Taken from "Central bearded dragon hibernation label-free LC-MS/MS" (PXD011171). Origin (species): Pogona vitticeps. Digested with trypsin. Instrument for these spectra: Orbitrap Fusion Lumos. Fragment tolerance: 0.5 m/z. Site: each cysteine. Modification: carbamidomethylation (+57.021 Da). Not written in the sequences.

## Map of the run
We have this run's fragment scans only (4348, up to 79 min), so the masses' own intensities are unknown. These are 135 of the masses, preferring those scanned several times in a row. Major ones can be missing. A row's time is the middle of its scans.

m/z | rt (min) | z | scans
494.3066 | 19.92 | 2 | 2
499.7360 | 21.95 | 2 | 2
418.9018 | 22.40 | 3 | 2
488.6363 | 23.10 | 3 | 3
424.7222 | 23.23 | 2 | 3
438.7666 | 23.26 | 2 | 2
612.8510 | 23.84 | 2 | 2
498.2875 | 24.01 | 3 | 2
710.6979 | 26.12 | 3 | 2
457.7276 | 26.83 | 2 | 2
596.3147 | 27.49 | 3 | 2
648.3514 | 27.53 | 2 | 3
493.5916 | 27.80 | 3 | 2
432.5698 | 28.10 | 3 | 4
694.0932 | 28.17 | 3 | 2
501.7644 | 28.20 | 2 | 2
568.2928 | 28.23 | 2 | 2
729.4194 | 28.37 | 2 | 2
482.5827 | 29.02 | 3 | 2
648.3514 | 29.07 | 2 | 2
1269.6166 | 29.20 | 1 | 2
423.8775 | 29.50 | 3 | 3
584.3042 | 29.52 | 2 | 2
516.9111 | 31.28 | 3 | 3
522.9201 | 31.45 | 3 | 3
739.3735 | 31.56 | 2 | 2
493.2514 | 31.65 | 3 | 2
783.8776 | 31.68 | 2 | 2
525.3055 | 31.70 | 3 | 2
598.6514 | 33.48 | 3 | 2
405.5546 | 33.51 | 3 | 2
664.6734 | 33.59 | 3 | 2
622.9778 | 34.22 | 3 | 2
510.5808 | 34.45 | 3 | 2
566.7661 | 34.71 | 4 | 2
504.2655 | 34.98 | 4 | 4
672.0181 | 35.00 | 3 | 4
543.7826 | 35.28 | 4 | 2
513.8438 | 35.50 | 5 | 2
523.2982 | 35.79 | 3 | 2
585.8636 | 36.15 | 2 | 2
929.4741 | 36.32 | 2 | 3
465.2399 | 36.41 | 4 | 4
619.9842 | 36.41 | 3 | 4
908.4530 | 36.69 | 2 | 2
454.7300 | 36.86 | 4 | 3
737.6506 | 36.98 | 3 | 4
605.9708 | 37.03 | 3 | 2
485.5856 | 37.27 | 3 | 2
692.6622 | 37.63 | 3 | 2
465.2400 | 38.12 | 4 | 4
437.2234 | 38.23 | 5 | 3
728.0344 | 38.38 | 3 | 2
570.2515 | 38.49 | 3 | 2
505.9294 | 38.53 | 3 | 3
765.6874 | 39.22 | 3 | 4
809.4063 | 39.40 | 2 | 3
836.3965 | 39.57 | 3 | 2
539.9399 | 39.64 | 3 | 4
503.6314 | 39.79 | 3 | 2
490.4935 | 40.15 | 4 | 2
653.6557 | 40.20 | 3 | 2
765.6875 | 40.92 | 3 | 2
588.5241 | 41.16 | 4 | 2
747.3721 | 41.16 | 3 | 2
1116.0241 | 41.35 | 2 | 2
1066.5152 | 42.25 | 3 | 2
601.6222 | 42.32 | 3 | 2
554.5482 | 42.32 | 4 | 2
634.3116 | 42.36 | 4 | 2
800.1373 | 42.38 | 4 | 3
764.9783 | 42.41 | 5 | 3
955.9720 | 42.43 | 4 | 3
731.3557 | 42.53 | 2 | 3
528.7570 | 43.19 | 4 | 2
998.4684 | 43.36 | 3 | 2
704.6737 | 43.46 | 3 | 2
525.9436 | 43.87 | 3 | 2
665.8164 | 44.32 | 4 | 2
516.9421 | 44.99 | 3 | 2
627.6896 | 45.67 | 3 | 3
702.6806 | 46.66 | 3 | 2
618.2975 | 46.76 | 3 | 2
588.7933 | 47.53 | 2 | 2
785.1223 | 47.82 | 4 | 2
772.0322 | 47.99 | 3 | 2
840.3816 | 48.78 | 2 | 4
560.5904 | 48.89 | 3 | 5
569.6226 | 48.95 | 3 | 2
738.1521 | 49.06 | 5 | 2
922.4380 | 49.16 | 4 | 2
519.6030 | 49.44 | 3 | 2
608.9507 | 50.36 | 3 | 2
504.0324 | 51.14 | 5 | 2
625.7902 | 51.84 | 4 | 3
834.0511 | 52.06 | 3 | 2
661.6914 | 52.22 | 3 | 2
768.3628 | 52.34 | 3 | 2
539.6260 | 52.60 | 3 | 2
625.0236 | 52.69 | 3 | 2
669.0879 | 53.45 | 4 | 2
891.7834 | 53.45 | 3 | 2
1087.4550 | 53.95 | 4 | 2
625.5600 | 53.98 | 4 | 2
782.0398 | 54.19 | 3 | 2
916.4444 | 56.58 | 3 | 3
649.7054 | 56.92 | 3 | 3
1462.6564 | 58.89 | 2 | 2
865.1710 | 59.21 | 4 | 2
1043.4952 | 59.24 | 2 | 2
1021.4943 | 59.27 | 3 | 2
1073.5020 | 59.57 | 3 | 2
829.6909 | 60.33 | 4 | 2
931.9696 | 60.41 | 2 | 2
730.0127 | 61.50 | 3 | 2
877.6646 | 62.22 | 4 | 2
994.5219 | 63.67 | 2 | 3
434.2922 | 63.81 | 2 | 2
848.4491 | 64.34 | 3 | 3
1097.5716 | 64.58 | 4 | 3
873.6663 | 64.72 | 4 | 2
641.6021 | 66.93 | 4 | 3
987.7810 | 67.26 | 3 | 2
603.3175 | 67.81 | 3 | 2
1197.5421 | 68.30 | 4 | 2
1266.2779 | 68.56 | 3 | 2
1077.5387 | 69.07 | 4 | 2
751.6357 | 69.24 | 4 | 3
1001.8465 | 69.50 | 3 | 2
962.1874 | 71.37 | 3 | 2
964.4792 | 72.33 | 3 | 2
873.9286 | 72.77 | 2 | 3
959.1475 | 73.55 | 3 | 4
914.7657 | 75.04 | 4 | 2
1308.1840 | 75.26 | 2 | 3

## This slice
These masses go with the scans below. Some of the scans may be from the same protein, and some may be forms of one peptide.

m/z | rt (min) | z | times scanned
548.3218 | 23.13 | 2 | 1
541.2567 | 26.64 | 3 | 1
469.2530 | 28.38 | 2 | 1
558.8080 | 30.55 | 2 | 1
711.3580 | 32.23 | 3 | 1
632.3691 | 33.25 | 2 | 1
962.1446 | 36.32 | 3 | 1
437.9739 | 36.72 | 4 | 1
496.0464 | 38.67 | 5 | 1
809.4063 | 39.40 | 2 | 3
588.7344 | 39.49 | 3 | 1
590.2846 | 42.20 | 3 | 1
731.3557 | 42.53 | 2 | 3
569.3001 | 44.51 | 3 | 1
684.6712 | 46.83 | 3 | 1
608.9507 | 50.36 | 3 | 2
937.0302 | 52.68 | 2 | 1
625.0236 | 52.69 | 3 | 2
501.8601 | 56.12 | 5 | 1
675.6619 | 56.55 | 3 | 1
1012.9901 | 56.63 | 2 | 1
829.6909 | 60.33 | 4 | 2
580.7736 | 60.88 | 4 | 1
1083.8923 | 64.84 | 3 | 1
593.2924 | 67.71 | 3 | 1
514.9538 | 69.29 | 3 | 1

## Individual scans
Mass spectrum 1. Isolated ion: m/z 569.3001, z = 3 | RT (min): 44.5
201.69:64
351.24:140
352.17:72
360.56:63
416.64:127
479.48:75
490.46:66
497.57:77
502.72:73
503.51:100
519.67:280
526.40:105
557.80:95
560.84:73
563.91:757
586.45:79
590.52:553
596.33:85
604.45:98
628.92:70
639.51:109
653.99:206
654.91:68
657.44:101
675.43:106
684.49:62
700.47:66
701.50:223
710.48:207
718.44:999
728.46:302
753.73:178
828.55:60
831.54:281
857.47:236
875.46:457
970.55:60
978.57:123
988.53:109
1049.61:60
Marked peaks: 718.44 y6, 590.52 y5, 875.46 b9, 728.46 b8, 831.54 y7, 857.47 b9-H2O, 710.48 b8-H2O, 653.99 y12++, 753.73 y14++, 416.64 y7++, 978.57 y8, 988.53 b10, 526.40 y15+++, 657.44 b7, 596.33 y11++, 586.45 b6, 560.84 y10++, 502.72 y14+++, 628.92 b13-H2O++, 700.47 y6-H2O, 970.55 b10-H2O, 1049.61 y9
Candidate: EAAKDAAAFIQASKER
Estimated confidence: near certain
Other possibilities: none in contention
Source protein: ATP synthase subunit d, mitochondrial (ATP5PD, A0A6J0UPL3)

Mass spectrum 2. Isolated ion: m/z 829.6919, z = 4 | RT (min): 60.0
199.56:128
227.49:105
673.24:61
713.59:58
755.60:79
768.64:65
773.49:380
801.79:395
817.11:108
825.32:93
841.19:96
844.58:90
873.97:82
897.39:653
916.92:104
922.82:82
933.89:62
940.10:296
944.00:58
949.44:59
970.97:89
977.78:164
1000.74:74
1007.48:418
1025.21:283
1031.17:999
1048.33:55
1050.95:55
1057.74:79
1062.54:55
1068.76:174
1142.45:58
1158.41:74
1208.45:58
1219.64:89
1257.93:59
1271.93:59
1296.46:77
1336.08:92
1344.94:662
Marked peaks: 1344.94 y22++, 916.92 b24+++, 841.19 b15-H2O++, 825.32 prec-H2O++++, 1336.08 y22-H2O++ or y22-NH3++, 970.97 b25+++, 1219.64 y10, 873.97 b23+++, 1296.46 y21++, 1158.41 y19++, 768.64 y6, 944.00 y15++
Candidate: ILASDKPYILADELRRELPPEQAQYCVK
Estimated confidence: very likely
Other possibilities: none in contention
Source protein: Alpha-actinin-2 isoform X1 (ACTN2, A0A6J0T6C4)

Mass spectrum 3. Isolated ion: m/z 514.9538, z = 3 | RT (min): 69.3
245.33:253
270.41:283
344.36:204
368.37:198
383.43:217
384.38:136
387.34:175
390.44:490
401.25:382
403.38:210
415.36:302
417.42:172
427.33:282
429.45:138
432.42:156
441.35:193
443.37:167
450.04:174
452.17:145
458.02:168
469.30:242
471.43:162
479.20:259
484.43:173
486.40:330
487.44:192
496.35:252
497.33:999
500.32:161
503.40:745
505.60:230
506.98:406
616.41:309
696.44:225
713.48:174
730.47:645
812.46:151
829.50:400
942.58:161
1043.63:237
Marked peaks: 503.40 y4, 730.47 y6, 390.44 y3, 829.50 y7, 401.25 b4, 616.41 y5, 415.36 y7++, 1043.63 y9, 696.44 b7-H2O, 713.48 y6-NH3, 942.58 y8, 500.32 b5, 812.46 y7-NH3
Candidate: GVDEVTIVNILTNR
Estimated confidence: near certain
Other possibilities: none in contention
Source protein: Annexin (ANXA2, A0ABM5EYN8)

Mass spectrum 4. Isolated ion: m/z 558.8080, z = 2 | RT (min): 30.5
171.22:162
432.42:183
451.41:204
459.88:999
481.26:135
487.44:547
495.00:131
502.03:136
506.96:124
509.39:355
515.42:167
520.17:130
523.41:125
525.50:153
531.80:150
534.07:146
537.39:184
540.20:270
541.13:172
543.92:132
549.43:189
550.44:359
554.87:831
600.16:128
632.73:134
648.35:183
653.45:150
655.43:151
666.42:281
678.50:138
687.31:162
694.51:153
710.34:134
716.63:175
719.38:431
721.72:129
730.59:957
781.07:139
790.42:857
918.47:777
Marked peaks: 459.88 y9++, 790.42 y8, 918.47 y9, 719.38 y7, 509.39 y10++, 648.35 y6, 171.22 a2
Candidate: VVKAASEGPMK
Estimated confidence: near certain
Other possibilities: none in contention
Source protein: Glyceraldehyde-3-phosphate dehydrogenase (GAPDH, A0A6J0UNX2)

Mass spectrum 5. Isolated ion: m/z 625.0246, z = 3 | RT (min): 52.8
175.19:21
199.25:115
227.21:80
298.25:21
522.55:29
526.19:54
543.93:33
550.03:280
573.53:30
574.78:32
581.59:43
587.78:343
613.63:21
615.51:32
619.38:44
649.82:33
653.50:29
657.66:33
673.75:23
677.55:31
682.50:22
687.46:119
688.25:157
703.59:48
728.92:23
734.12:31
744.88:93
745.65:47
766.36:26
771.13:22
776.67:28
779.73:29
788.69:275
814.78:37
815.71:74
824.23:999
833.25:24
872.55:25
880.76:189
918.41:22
Marked peaks: 824.23 y14++, 587.78 y15+++, 550.03 y14+++, 788.69 y13++, 880.76 y15++, 688.25 y5, 687.46 y11++, 199.25 a2, 744.88 y12++, 227.21 b2, 574.78 y9++, 573.53 y4, 872.55 y7, 175.19 y1, 298.25 b3
Candidate: ILASDKPYILADELRR
Estimated confidence: near certain
Other possibilities: none in contention
Source protein: Alpha-actinin-2 isoform X1 (ACTN2, A0A6J0T6C4)

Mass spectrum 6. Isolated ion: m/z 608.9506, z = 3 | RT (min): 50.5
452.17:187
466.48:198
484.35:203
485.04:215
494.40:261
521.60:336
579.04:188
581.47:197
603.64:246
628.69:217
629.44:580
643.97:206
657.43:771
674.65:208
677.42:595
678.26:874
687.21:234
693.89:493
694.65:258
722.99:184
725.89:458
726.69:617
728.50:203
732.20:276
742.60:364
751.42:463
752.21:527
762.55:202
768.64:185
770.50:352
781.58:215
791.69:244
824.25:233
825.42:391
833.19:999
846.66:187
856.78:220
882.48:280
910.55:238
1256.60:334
Marked peaks: 677.42 y12++, 725.89 y13++, 825.42 y6, 1256.60 y11, 882.48 y7, 791.69 y14++, 628.69 y11++, 484.35 y13+++, 728.50 y5, 466.48 y3, 581.47 y4, 452.17 y12+++
Candidate: QDMPPPGGYGPFDYKR
Estimated confidence: near certain
Other possibilities: none in contention
Source protein: NADH dehydrogenase [ubiquinone] 1 alpha subcomplex subunit 13 (NDUFA13, A0A6J0VGU9)

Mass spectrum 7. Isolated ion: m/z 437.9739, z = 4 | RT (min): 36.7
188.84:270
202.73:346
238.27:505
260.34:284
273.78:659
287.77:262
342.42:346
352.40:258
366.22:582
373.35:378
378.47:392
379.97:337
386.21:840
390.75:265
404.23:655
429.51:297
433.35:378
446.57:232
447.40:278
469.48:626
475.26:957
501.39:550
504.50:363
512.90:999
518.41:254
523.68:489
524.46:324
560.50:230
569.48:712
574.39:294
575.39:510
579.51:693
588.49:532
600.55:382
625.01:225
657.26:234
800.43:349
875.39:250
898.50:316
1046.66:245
Marked peaks: 475.26 b4, 386.21 b3-H2O, 404.23 b3, 501.39 y4, 588.49 y10++, 575.39 b10++, 238.27 b4++, 523.68 y9++, 600.55 y5, 373.35 y3, 202.73 b3++, 429.51 b8-H2O++ or y7-NH3++, 574.39 b5, 260.34 y2, 287.77 b5++, 352.40 b6++, 518.41 b9++, 875.39 b8, 1046.66 y9, 625.01 b11++
Candidate: HEHAVEGDCNVKLLK
Estimated confidence: near certain
Other possibilities: none in contention
Source protein: Alpha-2-HS-glycoprotein (AHSG, A0A6J0V3W9)

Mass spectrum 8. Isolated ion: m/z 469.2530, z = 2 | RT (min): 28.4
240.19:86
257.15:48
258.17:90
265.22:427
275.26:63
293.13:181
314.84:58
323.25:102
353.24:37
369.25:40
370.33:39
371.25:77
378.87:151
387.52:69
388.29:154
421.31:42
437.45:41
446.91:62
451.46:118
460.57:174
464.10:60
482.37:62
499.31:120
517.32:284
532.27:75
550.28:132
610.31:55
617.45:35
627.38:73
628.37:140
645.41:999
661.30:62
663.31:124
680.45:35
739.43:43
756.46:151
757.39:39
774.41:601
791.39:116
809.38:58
Marked peaks: 645.41 y5, 774.41 y6, 265.22 a2, 517.32 y4, 293.13 b2, 460.57 prec-H2O++, 388.29 y3, 756.46 y6-H2O, 378.87 y6-H2O++, 628.37 y5-NH3, 550.28 b4, 663.31 b5, 499.31 y4-H2O, 791.39 b6, 258.17 y2-NH3, 371.25 y3-NH3, 532.27 b4-H2O, 627.38 y5-H2O, 257.15 y2-H2O, 421.31 b3
Candidate: YEKELQK
Estimated confidence: near certain
Other possibilities: none in contention
Source protein: ATP synthase subunit d, mitochondrial (ATP5PD, A0A6J0UPL3)

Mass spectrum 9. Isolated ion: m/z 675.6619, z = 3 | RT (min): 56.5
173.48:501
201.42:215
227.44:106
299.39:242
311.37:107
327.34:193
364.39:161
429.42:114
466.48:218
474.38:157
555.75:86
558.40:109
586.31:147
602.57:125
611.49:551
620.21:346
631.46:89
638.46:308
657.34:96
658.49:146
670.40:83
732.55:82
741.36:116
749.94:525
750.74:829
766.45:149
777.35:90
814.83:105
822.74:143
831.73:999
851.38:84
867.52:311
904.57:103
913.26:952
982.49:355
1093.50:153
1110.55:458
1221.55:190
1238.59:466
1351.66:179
Marked peaks: 831.73 y13++, 913.26 y14++, 749.94 y12++, 1238.59 y10, 1110.55 y9, 982.49 y8, 620.21 y10++, 867.52 y7, 638.46 y5, 466.48 y3, 201.42 b2, 1221.55 y10-NH3, 1351.66 y11, 364.39 b3, 1093.50 y9-NH3, 766.45 y6, 822.74 y13-H2O++, 555.75 y9++
Candidate: SLYYFIQQDTKGDYQR
Estimated confidence: near certain
Other possibilities: none in contention
Source protein: Annexin (ANXA2, A0ABM5EYN8)

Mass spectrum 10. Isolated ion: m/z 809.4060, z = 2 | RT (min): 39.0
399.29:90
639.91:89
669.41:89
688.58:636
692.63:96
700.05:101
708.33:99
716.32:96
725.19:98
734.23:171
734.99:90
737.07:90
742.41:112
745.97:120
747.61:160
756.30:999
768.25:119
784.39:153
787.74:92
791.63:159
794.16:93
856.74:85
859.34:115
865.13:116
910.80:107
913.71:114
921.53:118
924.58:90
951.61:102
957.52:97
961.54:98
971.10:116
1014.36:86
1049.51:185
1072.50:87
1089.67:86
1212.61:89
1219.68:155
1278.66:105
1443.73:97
Marked peaks: no assignments
Candidate: none found

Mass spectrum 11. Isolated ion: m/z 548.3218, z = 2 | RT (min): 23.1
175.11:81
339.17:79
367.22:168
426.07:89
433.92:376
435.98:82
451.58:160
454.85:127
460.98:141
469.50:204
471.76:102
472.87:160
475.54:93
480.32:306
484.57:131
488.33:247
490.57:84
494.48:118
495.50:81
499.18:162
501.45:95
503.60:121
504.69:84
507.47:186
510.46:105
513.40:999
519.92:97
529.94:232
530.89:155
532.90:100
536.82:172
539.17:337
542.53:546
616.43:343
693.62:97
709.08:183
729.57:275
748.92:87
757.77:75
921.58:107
Marked peaks: 433.92 y8++, 616.43 y6, 539.17 prec-H2O++, 480.32 b5, 729.57 y7, 488.33 y5, 469.50 y9++, 367.22 b4, 921.58 b10, 175.11 y1, 339.17 a4
Candidate: ASAHLKGGAKR
Estimated confidence: near certain
Other possibilities: none in contention
Source protein: Glyceraldehyde-3-phosphate dehydrogenase (GAPDH, A0A6J0UNX2)

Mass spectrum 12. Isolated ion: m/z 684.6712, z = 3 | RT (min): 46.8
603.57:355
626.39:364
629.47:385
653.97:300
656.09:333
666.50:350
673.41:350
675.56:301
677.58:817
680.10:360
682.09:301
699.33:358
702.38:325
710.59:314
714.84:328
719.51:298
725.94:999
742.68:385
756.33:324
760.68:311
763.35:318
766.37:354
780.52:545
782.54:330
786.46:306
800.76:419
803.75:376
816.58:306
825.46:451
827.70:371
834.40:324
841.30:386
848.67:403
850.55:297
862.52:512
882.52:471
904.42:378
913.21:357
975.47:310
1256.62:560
Against scan 6, this peptide measures about 227.16 Da heavier. Recurring here: scan 6's y6, y7, y11, y12++ and y13++.
Marked peaks: 725.94 y13++, 677.58 y12++, 1256.62 y11, 882.52 y7, 825.46 y6, 699.33 b6, 913.21 y16++
Candidate: VKQDMPPPGGYGPFDYKR
Estimated confidence: very likely
Other possibilities: none in contention
Source protein: NADH dehydrogenase [ubiquinone] 1 alpha subcomplex subunit 13 (NDUFA13, A0A6J0VGU9)

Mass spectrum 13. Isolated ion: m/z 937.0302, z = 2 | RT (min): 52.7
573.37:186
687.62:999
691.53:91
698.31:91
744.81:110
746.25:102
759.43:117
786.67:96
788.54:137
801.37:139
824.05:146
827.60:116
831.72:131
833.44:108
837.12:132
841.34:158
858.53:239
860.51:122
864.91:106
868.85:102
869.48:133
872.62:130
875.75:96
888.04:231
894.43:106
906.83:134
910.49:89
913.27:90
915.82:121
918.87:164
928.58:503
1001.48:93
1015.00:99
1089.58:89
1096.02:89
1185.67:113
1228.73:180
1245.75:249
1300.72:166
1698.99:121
Same neutral mass as scan 5, in a different charge state and at about the same time. The peaks in common include scan 5's y4, y7, y11++, y13++ and y14++.
Marked peaks: 687.62 y11++, 1245.75 y10, 573.37 y4, 1228.73 y10-NH3, 1300.72 b12, 824.05 y14++, 788.54 y13++, 872.62 y7, 860.51 a8, 1698.99 b15, 759.43 y6, 1185.67 b11, 1001.48 b9
Candidate: ILASDKPYILADELRR
Estimated confidence: near certain
Other possibilities: none in contention
Source protein: Alpha-actinin-2 isoform X1 (ACTN2, A0A6J0T6C4)

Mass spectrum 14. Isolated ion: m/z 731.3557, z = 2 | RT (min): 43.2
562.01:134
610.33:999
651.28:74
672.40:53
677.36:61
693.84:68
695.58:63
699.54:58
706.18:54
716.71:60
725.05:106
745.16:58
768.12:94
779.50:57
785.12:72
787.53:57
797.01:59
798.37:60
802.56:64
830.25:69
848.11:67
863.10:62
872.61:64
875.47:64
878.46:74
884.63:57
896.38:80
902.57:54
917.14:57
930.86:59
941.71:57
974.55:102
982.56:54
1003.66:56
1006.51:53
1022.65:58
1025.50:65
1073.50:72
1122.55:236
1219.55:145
Marked peaks: 610.33 y10++, 1122.55 y9, 1219.55 y10, 562.01 y9++, 768.12 y6, 896.38 y7, 1025.50 y8, 875.47 b8-H2O, 677.36 b6-NH3
Candidate: ELPPEQAQYCVK
Estimated confidence: very likely
Other possibilities: none in contention
Source protein: Alpha-actinin-2 isoform X1 (ACTN2, A0A6J0T6C4)

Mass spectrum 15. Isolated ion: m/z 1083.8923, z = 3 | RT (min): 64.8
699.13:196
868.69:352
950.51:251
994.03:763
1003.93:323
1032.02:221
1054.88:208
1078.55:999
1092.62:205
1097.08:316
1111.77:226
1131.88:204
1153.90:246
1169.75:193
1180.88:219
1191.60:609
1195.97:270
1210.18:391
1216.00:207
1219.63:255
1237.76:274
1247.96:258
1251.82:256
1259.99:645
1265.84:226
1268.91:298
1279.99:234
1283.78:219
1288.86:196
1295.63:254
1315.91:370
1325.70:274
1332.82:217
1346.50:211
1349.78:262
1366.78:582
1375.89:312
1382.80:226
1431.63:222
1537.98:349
Marked peaks: 1191.60 b21++, 868.69 y7, 1375.89 y23++, 1268.91 y21++, 1237.76 b12-NH3, 1247.96 b22++, 950.51 y24+++, 1111.77 y9, 1032.02 y26+++, 1283.78 b23++
Candidate: GVDEVTIVNILTNRNSEQRQDIAFAYQR
Estimated confidence: very likely
Other possibilities: none in contention
Source protein: Annexin (ANXA2, A0ABM5EYN8)

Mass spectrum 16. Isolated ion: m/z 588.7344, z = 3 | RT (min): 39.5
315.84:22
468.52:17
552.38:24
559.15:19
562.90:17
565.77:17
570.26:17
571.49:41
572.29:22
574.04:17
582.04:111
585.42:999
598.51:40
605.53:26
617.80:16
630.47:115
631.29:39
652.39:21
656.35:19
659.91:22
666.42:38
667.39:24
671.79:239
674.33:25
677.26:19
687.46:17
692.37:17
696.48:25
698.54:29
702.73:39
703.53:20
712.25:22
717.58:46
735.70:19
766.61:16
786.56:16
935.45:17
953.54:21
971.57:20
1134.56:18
Marked peaks: 585.42 y5 or b5, 953.54 y9
Candidate: AMLRLLIGVVLLLLVK
Estimated confidence: very likely
Other possibilities: none in contention
Source protein: Sphingosine-1-phosphate phosphatase 1 (SGPP1, A0A6J0UXP2)

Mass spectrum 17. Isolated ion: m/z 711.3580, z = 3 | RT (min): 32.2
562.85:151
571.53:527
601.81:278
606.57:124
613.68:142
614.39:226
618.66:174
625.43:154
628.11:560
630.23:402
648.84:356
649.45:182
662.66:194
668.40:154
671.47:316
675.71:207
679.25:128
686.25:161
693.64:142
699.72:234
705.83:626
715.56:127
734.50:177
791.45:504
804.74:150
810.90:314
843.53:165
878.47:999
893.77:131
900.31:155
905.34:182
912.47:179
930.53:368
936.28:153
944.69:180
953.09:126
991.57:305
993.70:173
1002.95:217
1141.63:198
Marked peaks: 878.47 y10, 628.11 b11++, 571.53 b10++, 791.45 y9, 930.53 b8, 671.47 b12++, 991.57 y11, 601.81 y13++, 1141.63 b10, 912.47 b8-H2O, 734.50 y8, 993.70 b20++ or y20-H2O++, 843.53 b7, 953.09 y19++
Candidate: KVSRNEESPNLSGGTSSASPK
Estimated confidence: near certain
Other possibilities: none in contention
Source protein: Protein enabled homolog isoform X1 (ENAH, A0A6J0T4E5)

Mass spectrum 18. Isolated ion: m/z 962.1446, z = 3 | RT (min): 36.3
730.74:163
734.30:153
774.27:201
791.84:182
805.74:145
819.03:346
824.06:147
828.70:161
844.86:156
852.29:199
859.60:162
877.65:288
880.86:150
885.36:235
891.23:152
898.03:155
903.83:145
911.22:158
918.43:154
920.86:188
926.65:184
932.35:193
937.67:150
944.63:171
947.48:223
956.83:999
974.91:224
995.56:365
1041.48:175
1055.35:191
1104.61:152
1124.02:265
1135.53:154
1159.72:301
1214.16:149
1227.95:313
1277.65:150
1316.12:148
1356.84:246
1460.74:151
Marked peaks: no assignments
Candidate: none found

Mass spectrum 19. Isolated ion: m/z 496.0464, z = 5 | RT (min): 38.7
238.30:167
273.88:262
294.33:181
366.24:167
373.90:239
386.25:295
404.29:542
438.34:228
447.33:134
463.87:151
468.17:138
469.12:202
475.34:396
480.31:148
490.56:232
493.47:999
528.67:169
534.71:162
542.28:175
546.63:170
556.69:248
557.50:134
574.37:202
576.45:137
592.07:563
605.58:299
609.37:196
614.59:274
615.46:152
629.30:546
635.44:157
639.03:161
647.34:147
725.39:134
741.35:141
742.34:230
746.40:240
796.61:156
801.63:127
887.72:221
Compared with scan 7, the neutral mass is about 727.33 Da heavier. Recurring here: scan 7's b3, b4, b4++ and b5. Shifted by that mass, divided by the ion's charge: scan 7's y9++ to 887.72 (y15++ here).
Marked peaks: 592.07 y15+++, 404.29 b3, 475.34 b4, 386.25 b3-H2O, 746.40 y6, 373.90 y6++, 887.72 y15++, 574.37 b5, 609.37 y5, 294.33 y2, 238.30 b4++, 480.31 y4, 447.33 a4, 801.63 y13++
Candidate: HEHAVEGDCNVKLLKHEGEFK
Estimated confidence: near certain
Other possibilities: none in contention
Source protein: Alpha-2-HS-glycoprotein (AHSG, A0A6J0V3W9)

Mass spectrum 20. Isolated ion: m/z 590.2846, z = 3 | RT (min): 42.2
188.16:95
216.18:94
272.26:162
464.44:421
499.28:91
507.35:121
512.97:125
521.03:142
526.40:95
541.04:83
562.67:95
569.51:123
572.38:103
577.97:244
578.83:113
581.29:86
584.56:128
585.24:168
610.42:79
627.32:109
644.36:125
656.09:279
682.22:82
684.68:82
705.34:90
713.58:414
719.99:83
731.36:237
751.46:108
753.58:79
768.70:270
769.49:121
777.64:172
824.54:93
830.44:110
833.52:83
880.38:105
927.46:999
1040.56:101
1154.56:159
Marked peaks: no assignments
Candidate: no peptide assigned

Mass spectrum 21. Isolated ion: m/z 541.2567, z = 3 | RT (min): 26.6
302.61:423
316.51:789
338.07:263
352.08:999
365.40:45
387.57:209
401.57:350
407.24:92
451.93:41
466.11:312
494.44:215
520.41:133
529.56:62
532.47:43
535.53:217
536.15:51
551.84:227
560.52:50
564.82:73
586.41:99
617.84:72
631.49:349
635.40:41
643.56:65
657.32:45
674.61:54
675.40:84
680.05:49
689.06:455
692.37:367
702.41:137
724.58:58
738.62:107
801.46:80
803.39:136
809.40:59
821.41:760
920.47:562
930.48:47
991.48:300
Marked peaks: 352.08 b6++, 316.51 b5++, 821.41 y7, 920.47 y8, 689.06 b12++, 692.37 y6, 401.57 b7++, 631.49 b5 or b11++, 466.11 b8++, 991.48 y9, 551.84 b10++, 535.53 prec-H2O+++, 494.44 b9++ or b4, 702.41 b6, 803.39 y7-H2O, 520.41 y4, 738.62 b13++, 675.40 y6-NH3, 801.46 b7, 564.82 y10++, 930.48 b8, 365.40 b3, 451.93 y8-H2O++, 635.40 y5
Candidate: ARHEHAVEGDCNVK
Estimated confidence: near certain
Other possibilities: none in contention
Source protein: Alpha-2-HS-glycoprotein (AHSG, A0A6J0V3W9)

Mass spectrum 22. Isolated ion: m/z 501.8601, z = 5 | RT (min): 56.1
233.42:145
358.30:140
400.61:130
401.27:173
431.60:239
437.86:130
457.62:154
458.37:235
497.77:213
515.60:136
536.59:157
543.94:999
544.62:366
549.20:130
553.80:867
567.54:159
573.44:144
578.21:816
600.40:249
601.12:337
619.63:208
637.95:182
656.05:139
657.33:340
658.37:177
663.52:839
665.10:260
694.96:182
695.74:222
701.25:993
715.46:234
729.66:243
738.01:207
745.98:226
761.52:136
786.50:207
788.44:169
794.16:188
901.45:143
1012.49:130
Marked peaks: no assignments
Candidate: unassigned

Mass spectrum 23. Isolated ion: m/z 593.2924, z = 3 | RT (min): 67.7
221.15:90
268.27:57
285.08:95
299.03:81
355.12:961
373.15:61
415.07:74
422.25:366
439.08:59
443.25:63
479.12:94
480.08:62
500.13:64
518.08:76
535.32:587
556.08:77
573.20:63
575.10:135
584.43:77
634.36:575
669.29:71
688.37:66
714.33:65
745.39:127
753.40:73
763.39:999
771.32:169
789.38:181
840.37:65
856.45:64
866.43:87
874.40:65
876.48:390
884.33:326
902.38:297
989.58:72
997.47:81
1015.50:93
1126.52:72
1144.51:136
Marked peaks: 763.39 y6, 535.32 y4, 634.36 y5, 876.48 y7, 422.25 y3, 902.38 b9, 789.38 b8, 771.32 b8-H2O, 1144.51 b11, 745.39 y6-H2O, 1015.50 b10, 997.47 b10-H2O, 989.58 y8, 1126.52 b11-H2O, 688.37 b7, 573.20 b6, 268.27 y4++
Candidate: GLGTDEDTLIEVICSR
Estimated confidence: near certain
Other possibilities: none in contention
Source protein: Annexin (ANXA2, A0ABM5EYN8)

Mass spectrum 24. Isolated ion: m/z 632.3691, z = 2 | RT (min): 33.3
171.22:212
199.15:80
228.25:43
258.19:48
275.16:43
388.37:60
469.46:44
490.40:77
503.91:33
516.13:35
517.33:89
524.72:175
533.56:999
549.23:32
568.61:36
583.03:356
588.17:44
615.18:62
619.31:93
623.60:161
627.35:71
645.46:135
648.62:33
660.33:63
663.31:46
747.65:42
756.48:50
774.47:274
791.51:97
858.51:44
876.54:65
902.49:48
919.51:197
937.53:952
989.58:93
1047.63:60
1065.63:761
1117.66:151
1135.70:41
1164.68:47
Compared with scan 8, the neutral mass is about 326.23 Da heavier. Recurring here: scan 8's y3, y4, y5 and y6. Moved by the same mass: that scan's b2 to 619.31 (b5 here), b3 to 747.65 (b6 here), b4 to 876.54 (b7 here), b5 to 989.58 (b8 here), b6 to 1117.66 (b9 here).
Marked peaks: 533.56 y8++, 937.53 y7, 1065.63 y8, 583.03 y9++, 774.47 y6, 171.22 a2, 919.51 y7-H2O, 623.60 prec-H2O++, 1117.66 b9, 645.46 y5, 619.31 b5, 989.58 b8, 517.33 y4, 199.15 b2, 490.40 b4, 627.35 y5-H2O, 876.54 b7, 1047.63 y8-H2O, 388.37 y3, 756.48 y6-H2O, 258.19 y2-NH3, 1164.68 y9, 469.46 y7++, 858.51 b7-H2O, 275.16 y2, 747.65 b6
Candidate: VVKYEKELQK
Estimated confidence: near certain
Other possibilities: none in contention
Source protein: ATP synthase subunit d, mitochondrial (ATP5PD, A0A6J0UPL3)

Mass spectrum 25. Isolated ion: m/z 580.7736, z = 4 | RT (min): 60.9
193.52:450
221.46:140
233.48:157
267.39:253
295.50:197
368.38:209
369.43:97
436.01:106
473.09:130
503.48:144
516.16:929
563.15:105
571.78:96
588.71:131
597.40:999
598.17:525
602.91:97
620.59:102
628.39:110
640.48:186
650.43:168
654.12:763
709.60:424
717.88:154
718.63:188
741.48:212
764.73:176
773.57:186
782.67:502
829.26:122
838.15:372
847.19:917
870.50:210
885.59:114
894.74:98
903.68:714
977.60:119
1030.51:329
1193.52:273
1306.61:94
Marked peaks: 597.40 y9++, 516.16 y8++ or y12-H2O+++, 847.19 y13++, 654.12 y10++, 903.68 y14++, 782.67 y12++, 838.15 y13-H2O++, 1030.51 y8, 1193.52 y9, 741.48 y6, 870.50 y7, 368.38 b3, 640.48 y5, 773.57 y12-H2O++, 717.88 y11++, 503.48 y4, 628.39 b5, 436.01 y7++, 894.74 y14-H2O++, 602.91 y14+++, 1306.61 y10
Candidate: GYFFIEEQLYCETHAKER
Estimated confidence: near certain
Other possibilities: none in contention
Source protein: PDZ and LIM domain protein 4 (PDLIM4, A0A6J0UVZ5)

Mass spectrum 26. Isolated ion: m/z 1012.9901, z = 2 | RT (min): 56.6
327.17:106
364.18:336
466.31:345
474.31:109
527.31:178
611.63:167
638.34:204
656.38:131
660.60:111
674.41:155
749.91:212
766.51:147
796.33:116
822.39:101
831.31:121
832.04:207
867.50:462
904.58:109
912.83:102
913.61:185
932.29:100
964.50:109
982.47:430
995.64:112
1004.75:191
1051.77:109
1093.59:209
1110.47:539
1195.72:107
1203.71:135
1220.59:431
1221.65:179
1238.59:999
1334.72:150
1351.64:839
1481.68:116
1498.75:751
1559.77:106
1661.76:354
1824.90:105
The same neutral mass as scan 9, at another charge and at about the same time. Recurring here: that scan's y7, y8, y9, y10, y11, y12++, y13++ and y14++.
Marked peaks: 1238.59 y10, 1351.64 y11, 1498.75 y12, 1110.47 y9, 867.50 y7, 1220.59 y10-H2O, 982.47 y8, 1661.76 y13, 466.31 y3, 364.18 b3, 749.91 y12++, 1093.59 y9-NH3, 638.34 y5, 1221.65 y10-H2O isotope, 527.31 b4, 674.41 b5, 1334.72 y11-NH3, 766.51 y6, 656.38 b5-H2O, 831.31 y13++, 1481.68 y12-NH3, 964.50 y8-H2O, 1559.77 b13, 1824.90 y14, 912.83 y14++, 822.39 y13-H2O++
Candidate: SLYYFIQQDTKGDYQR
Estimated confidence: near certain
Other possibilities: none in contention
Source protein: Annexin (ANXA2, A0ABM5EYN8)

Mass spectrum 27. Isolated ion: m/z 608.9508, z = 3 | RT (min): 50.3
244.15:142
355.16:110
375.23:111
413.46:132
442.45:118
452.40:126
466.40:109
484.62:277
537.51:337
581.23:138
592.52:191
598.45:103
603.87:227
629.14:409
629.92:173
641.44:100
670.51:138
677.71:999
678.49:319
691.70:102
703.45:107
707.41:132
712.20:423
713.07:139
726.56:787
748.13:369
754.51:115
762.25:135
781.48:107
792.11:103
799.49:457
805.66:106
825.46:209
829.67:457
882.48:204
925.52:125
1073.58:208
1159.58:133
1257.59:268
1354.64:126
The same precursor as scan 6 and at about the same time. The peaks in common include that scan's y3, y4, y6, y7, y11++, y12++ and y13+++.
Marked peaks: 677.71 y12++, 629.14 y11++, 484.62 y13+++, 825.46 y6, 882.48 y7, 244.15 b2, 581.23 y4, 1159.58 y10, 413.46 y6++, 375.23 b3, 466.40 y3
Candidate: QDMPPPGGYGPFDYKR
Estimated confidence: near certain
Other possibilities: none in contention
Source protein: NADH dehydrogenase [ubiquinone] 1 alpha subcomplex subunit 13 (NDUFA13, A0A6J0VGU9)

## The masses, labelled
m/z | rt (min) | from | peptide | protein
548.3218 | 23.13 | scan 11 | ASAHLKGGAKR | GAPDH
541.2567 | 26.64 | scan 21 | ARHEHAVEGDCNVK | AHSG
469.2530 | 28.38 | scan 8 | YEKELQK | ATP5PD
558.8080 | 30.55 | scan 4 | VVKAASEGPMK | GAPDH
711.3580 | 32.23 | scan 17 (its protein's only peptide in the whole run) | KVSRNEESPNLSGGTSSASPK | ENAH (rests on one peptide)
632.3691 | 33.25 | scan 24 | VVKYEKELQK | ATP5PD
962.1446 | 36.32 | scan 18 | unassigned | -
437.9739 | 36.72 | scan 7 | HEHAVEGDCNVKLLK | AHSG
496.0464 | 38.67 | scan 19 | HEHAVEGDCNVKLLKHEGEFK | AHSG
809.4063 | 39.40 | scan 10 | unassigned | -
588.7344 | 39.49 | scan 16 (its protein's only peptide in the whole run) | AMLRLLIGVVLLLLVK | SGPP1 (rests on one peptide)
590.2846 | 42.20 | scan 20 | unassigned | -
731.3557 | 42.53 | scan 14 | ELPPEQAQYCVK | ACTN2
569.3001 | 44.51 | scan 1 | EAAKDAAAFIQASKER | ATP5PD
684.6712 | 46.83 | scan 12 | VKQDMPPPGGYGPFDYKR | NDUFA13
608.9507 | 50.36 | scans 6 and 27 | QDMPPPGGYGPFDYKR | NDUFA13
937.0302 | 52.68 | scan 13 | ILASDKPYILADELRR | ACTN2
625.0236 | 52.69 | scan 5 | ILASDKPYILADELRR | ACTN2
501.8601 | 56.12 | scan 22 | unassigned | -
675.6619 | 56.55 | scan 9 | SLYYFIQQDTKGDYQR | ANXA2
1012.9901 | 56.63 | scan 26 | SLYYFIQQDTKGDYQR | ANXA2
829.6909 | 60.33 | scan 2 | ILASDKPYILADELRRELPPEQAQYCVK | ACTN2
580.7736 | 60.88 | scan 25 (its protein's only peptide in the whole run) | GYFFIEEQLYCETHAKER | PDLIM4 (rests on one peptide)
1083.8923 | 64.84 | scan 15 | GVDEVTIVNILTNRNSEQRQDIAFAYQR | ANXA2
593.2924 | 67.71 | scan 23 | GLGTDEDTLIEVICSR | ANXA2
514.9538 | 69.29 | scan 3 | GVDEVTIVNILTNR | ANXA2

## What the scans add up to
- Scans 1, 8 and 24: 3 peptides of ATP synthase subunit d, mitochondrial (ATP5PD, A0A6J0UPL3). These scans cover residues 96-121 of its 161 residues.
- Scans 2, 5, 13 and 14: 3 peptides of Alpha-actinin-2 isoform X1 (ACTN2, A0A6J0T6C4). These scans cover residues 838-865 of its 895 residues.
- Scans 3, 9, 15, 23 and 26: 4 peptides of Annexin (ANXA2, A0ABM5EYN8). These scans cover residues 50-77, 120-135 and 314-329 of its 339 residues.
- Scans 4 and 11: 2 peptides of Glyceraldehyde-3-phosphate dehydrogenase (GAPDH, A0A6J0UNX2). These scans cover residues 106-116 and 259-269 of its 333 residues.
- Scans 6, 12 and 27: 2 peptides of NADH dehydrogenase [ubiquinone] 1 alpha subcomplex subunit 13 (NDUFA13, A0A6J0VGU9). These scans cover residues 13-30 of its 151 residues.
- Scans 7, 19 and 21: 3 peptides of Alpha-2-HS-glycoprotein (AHSG, A0A6J0V3W9). These scans cover residues 105-127 of its 351 residues.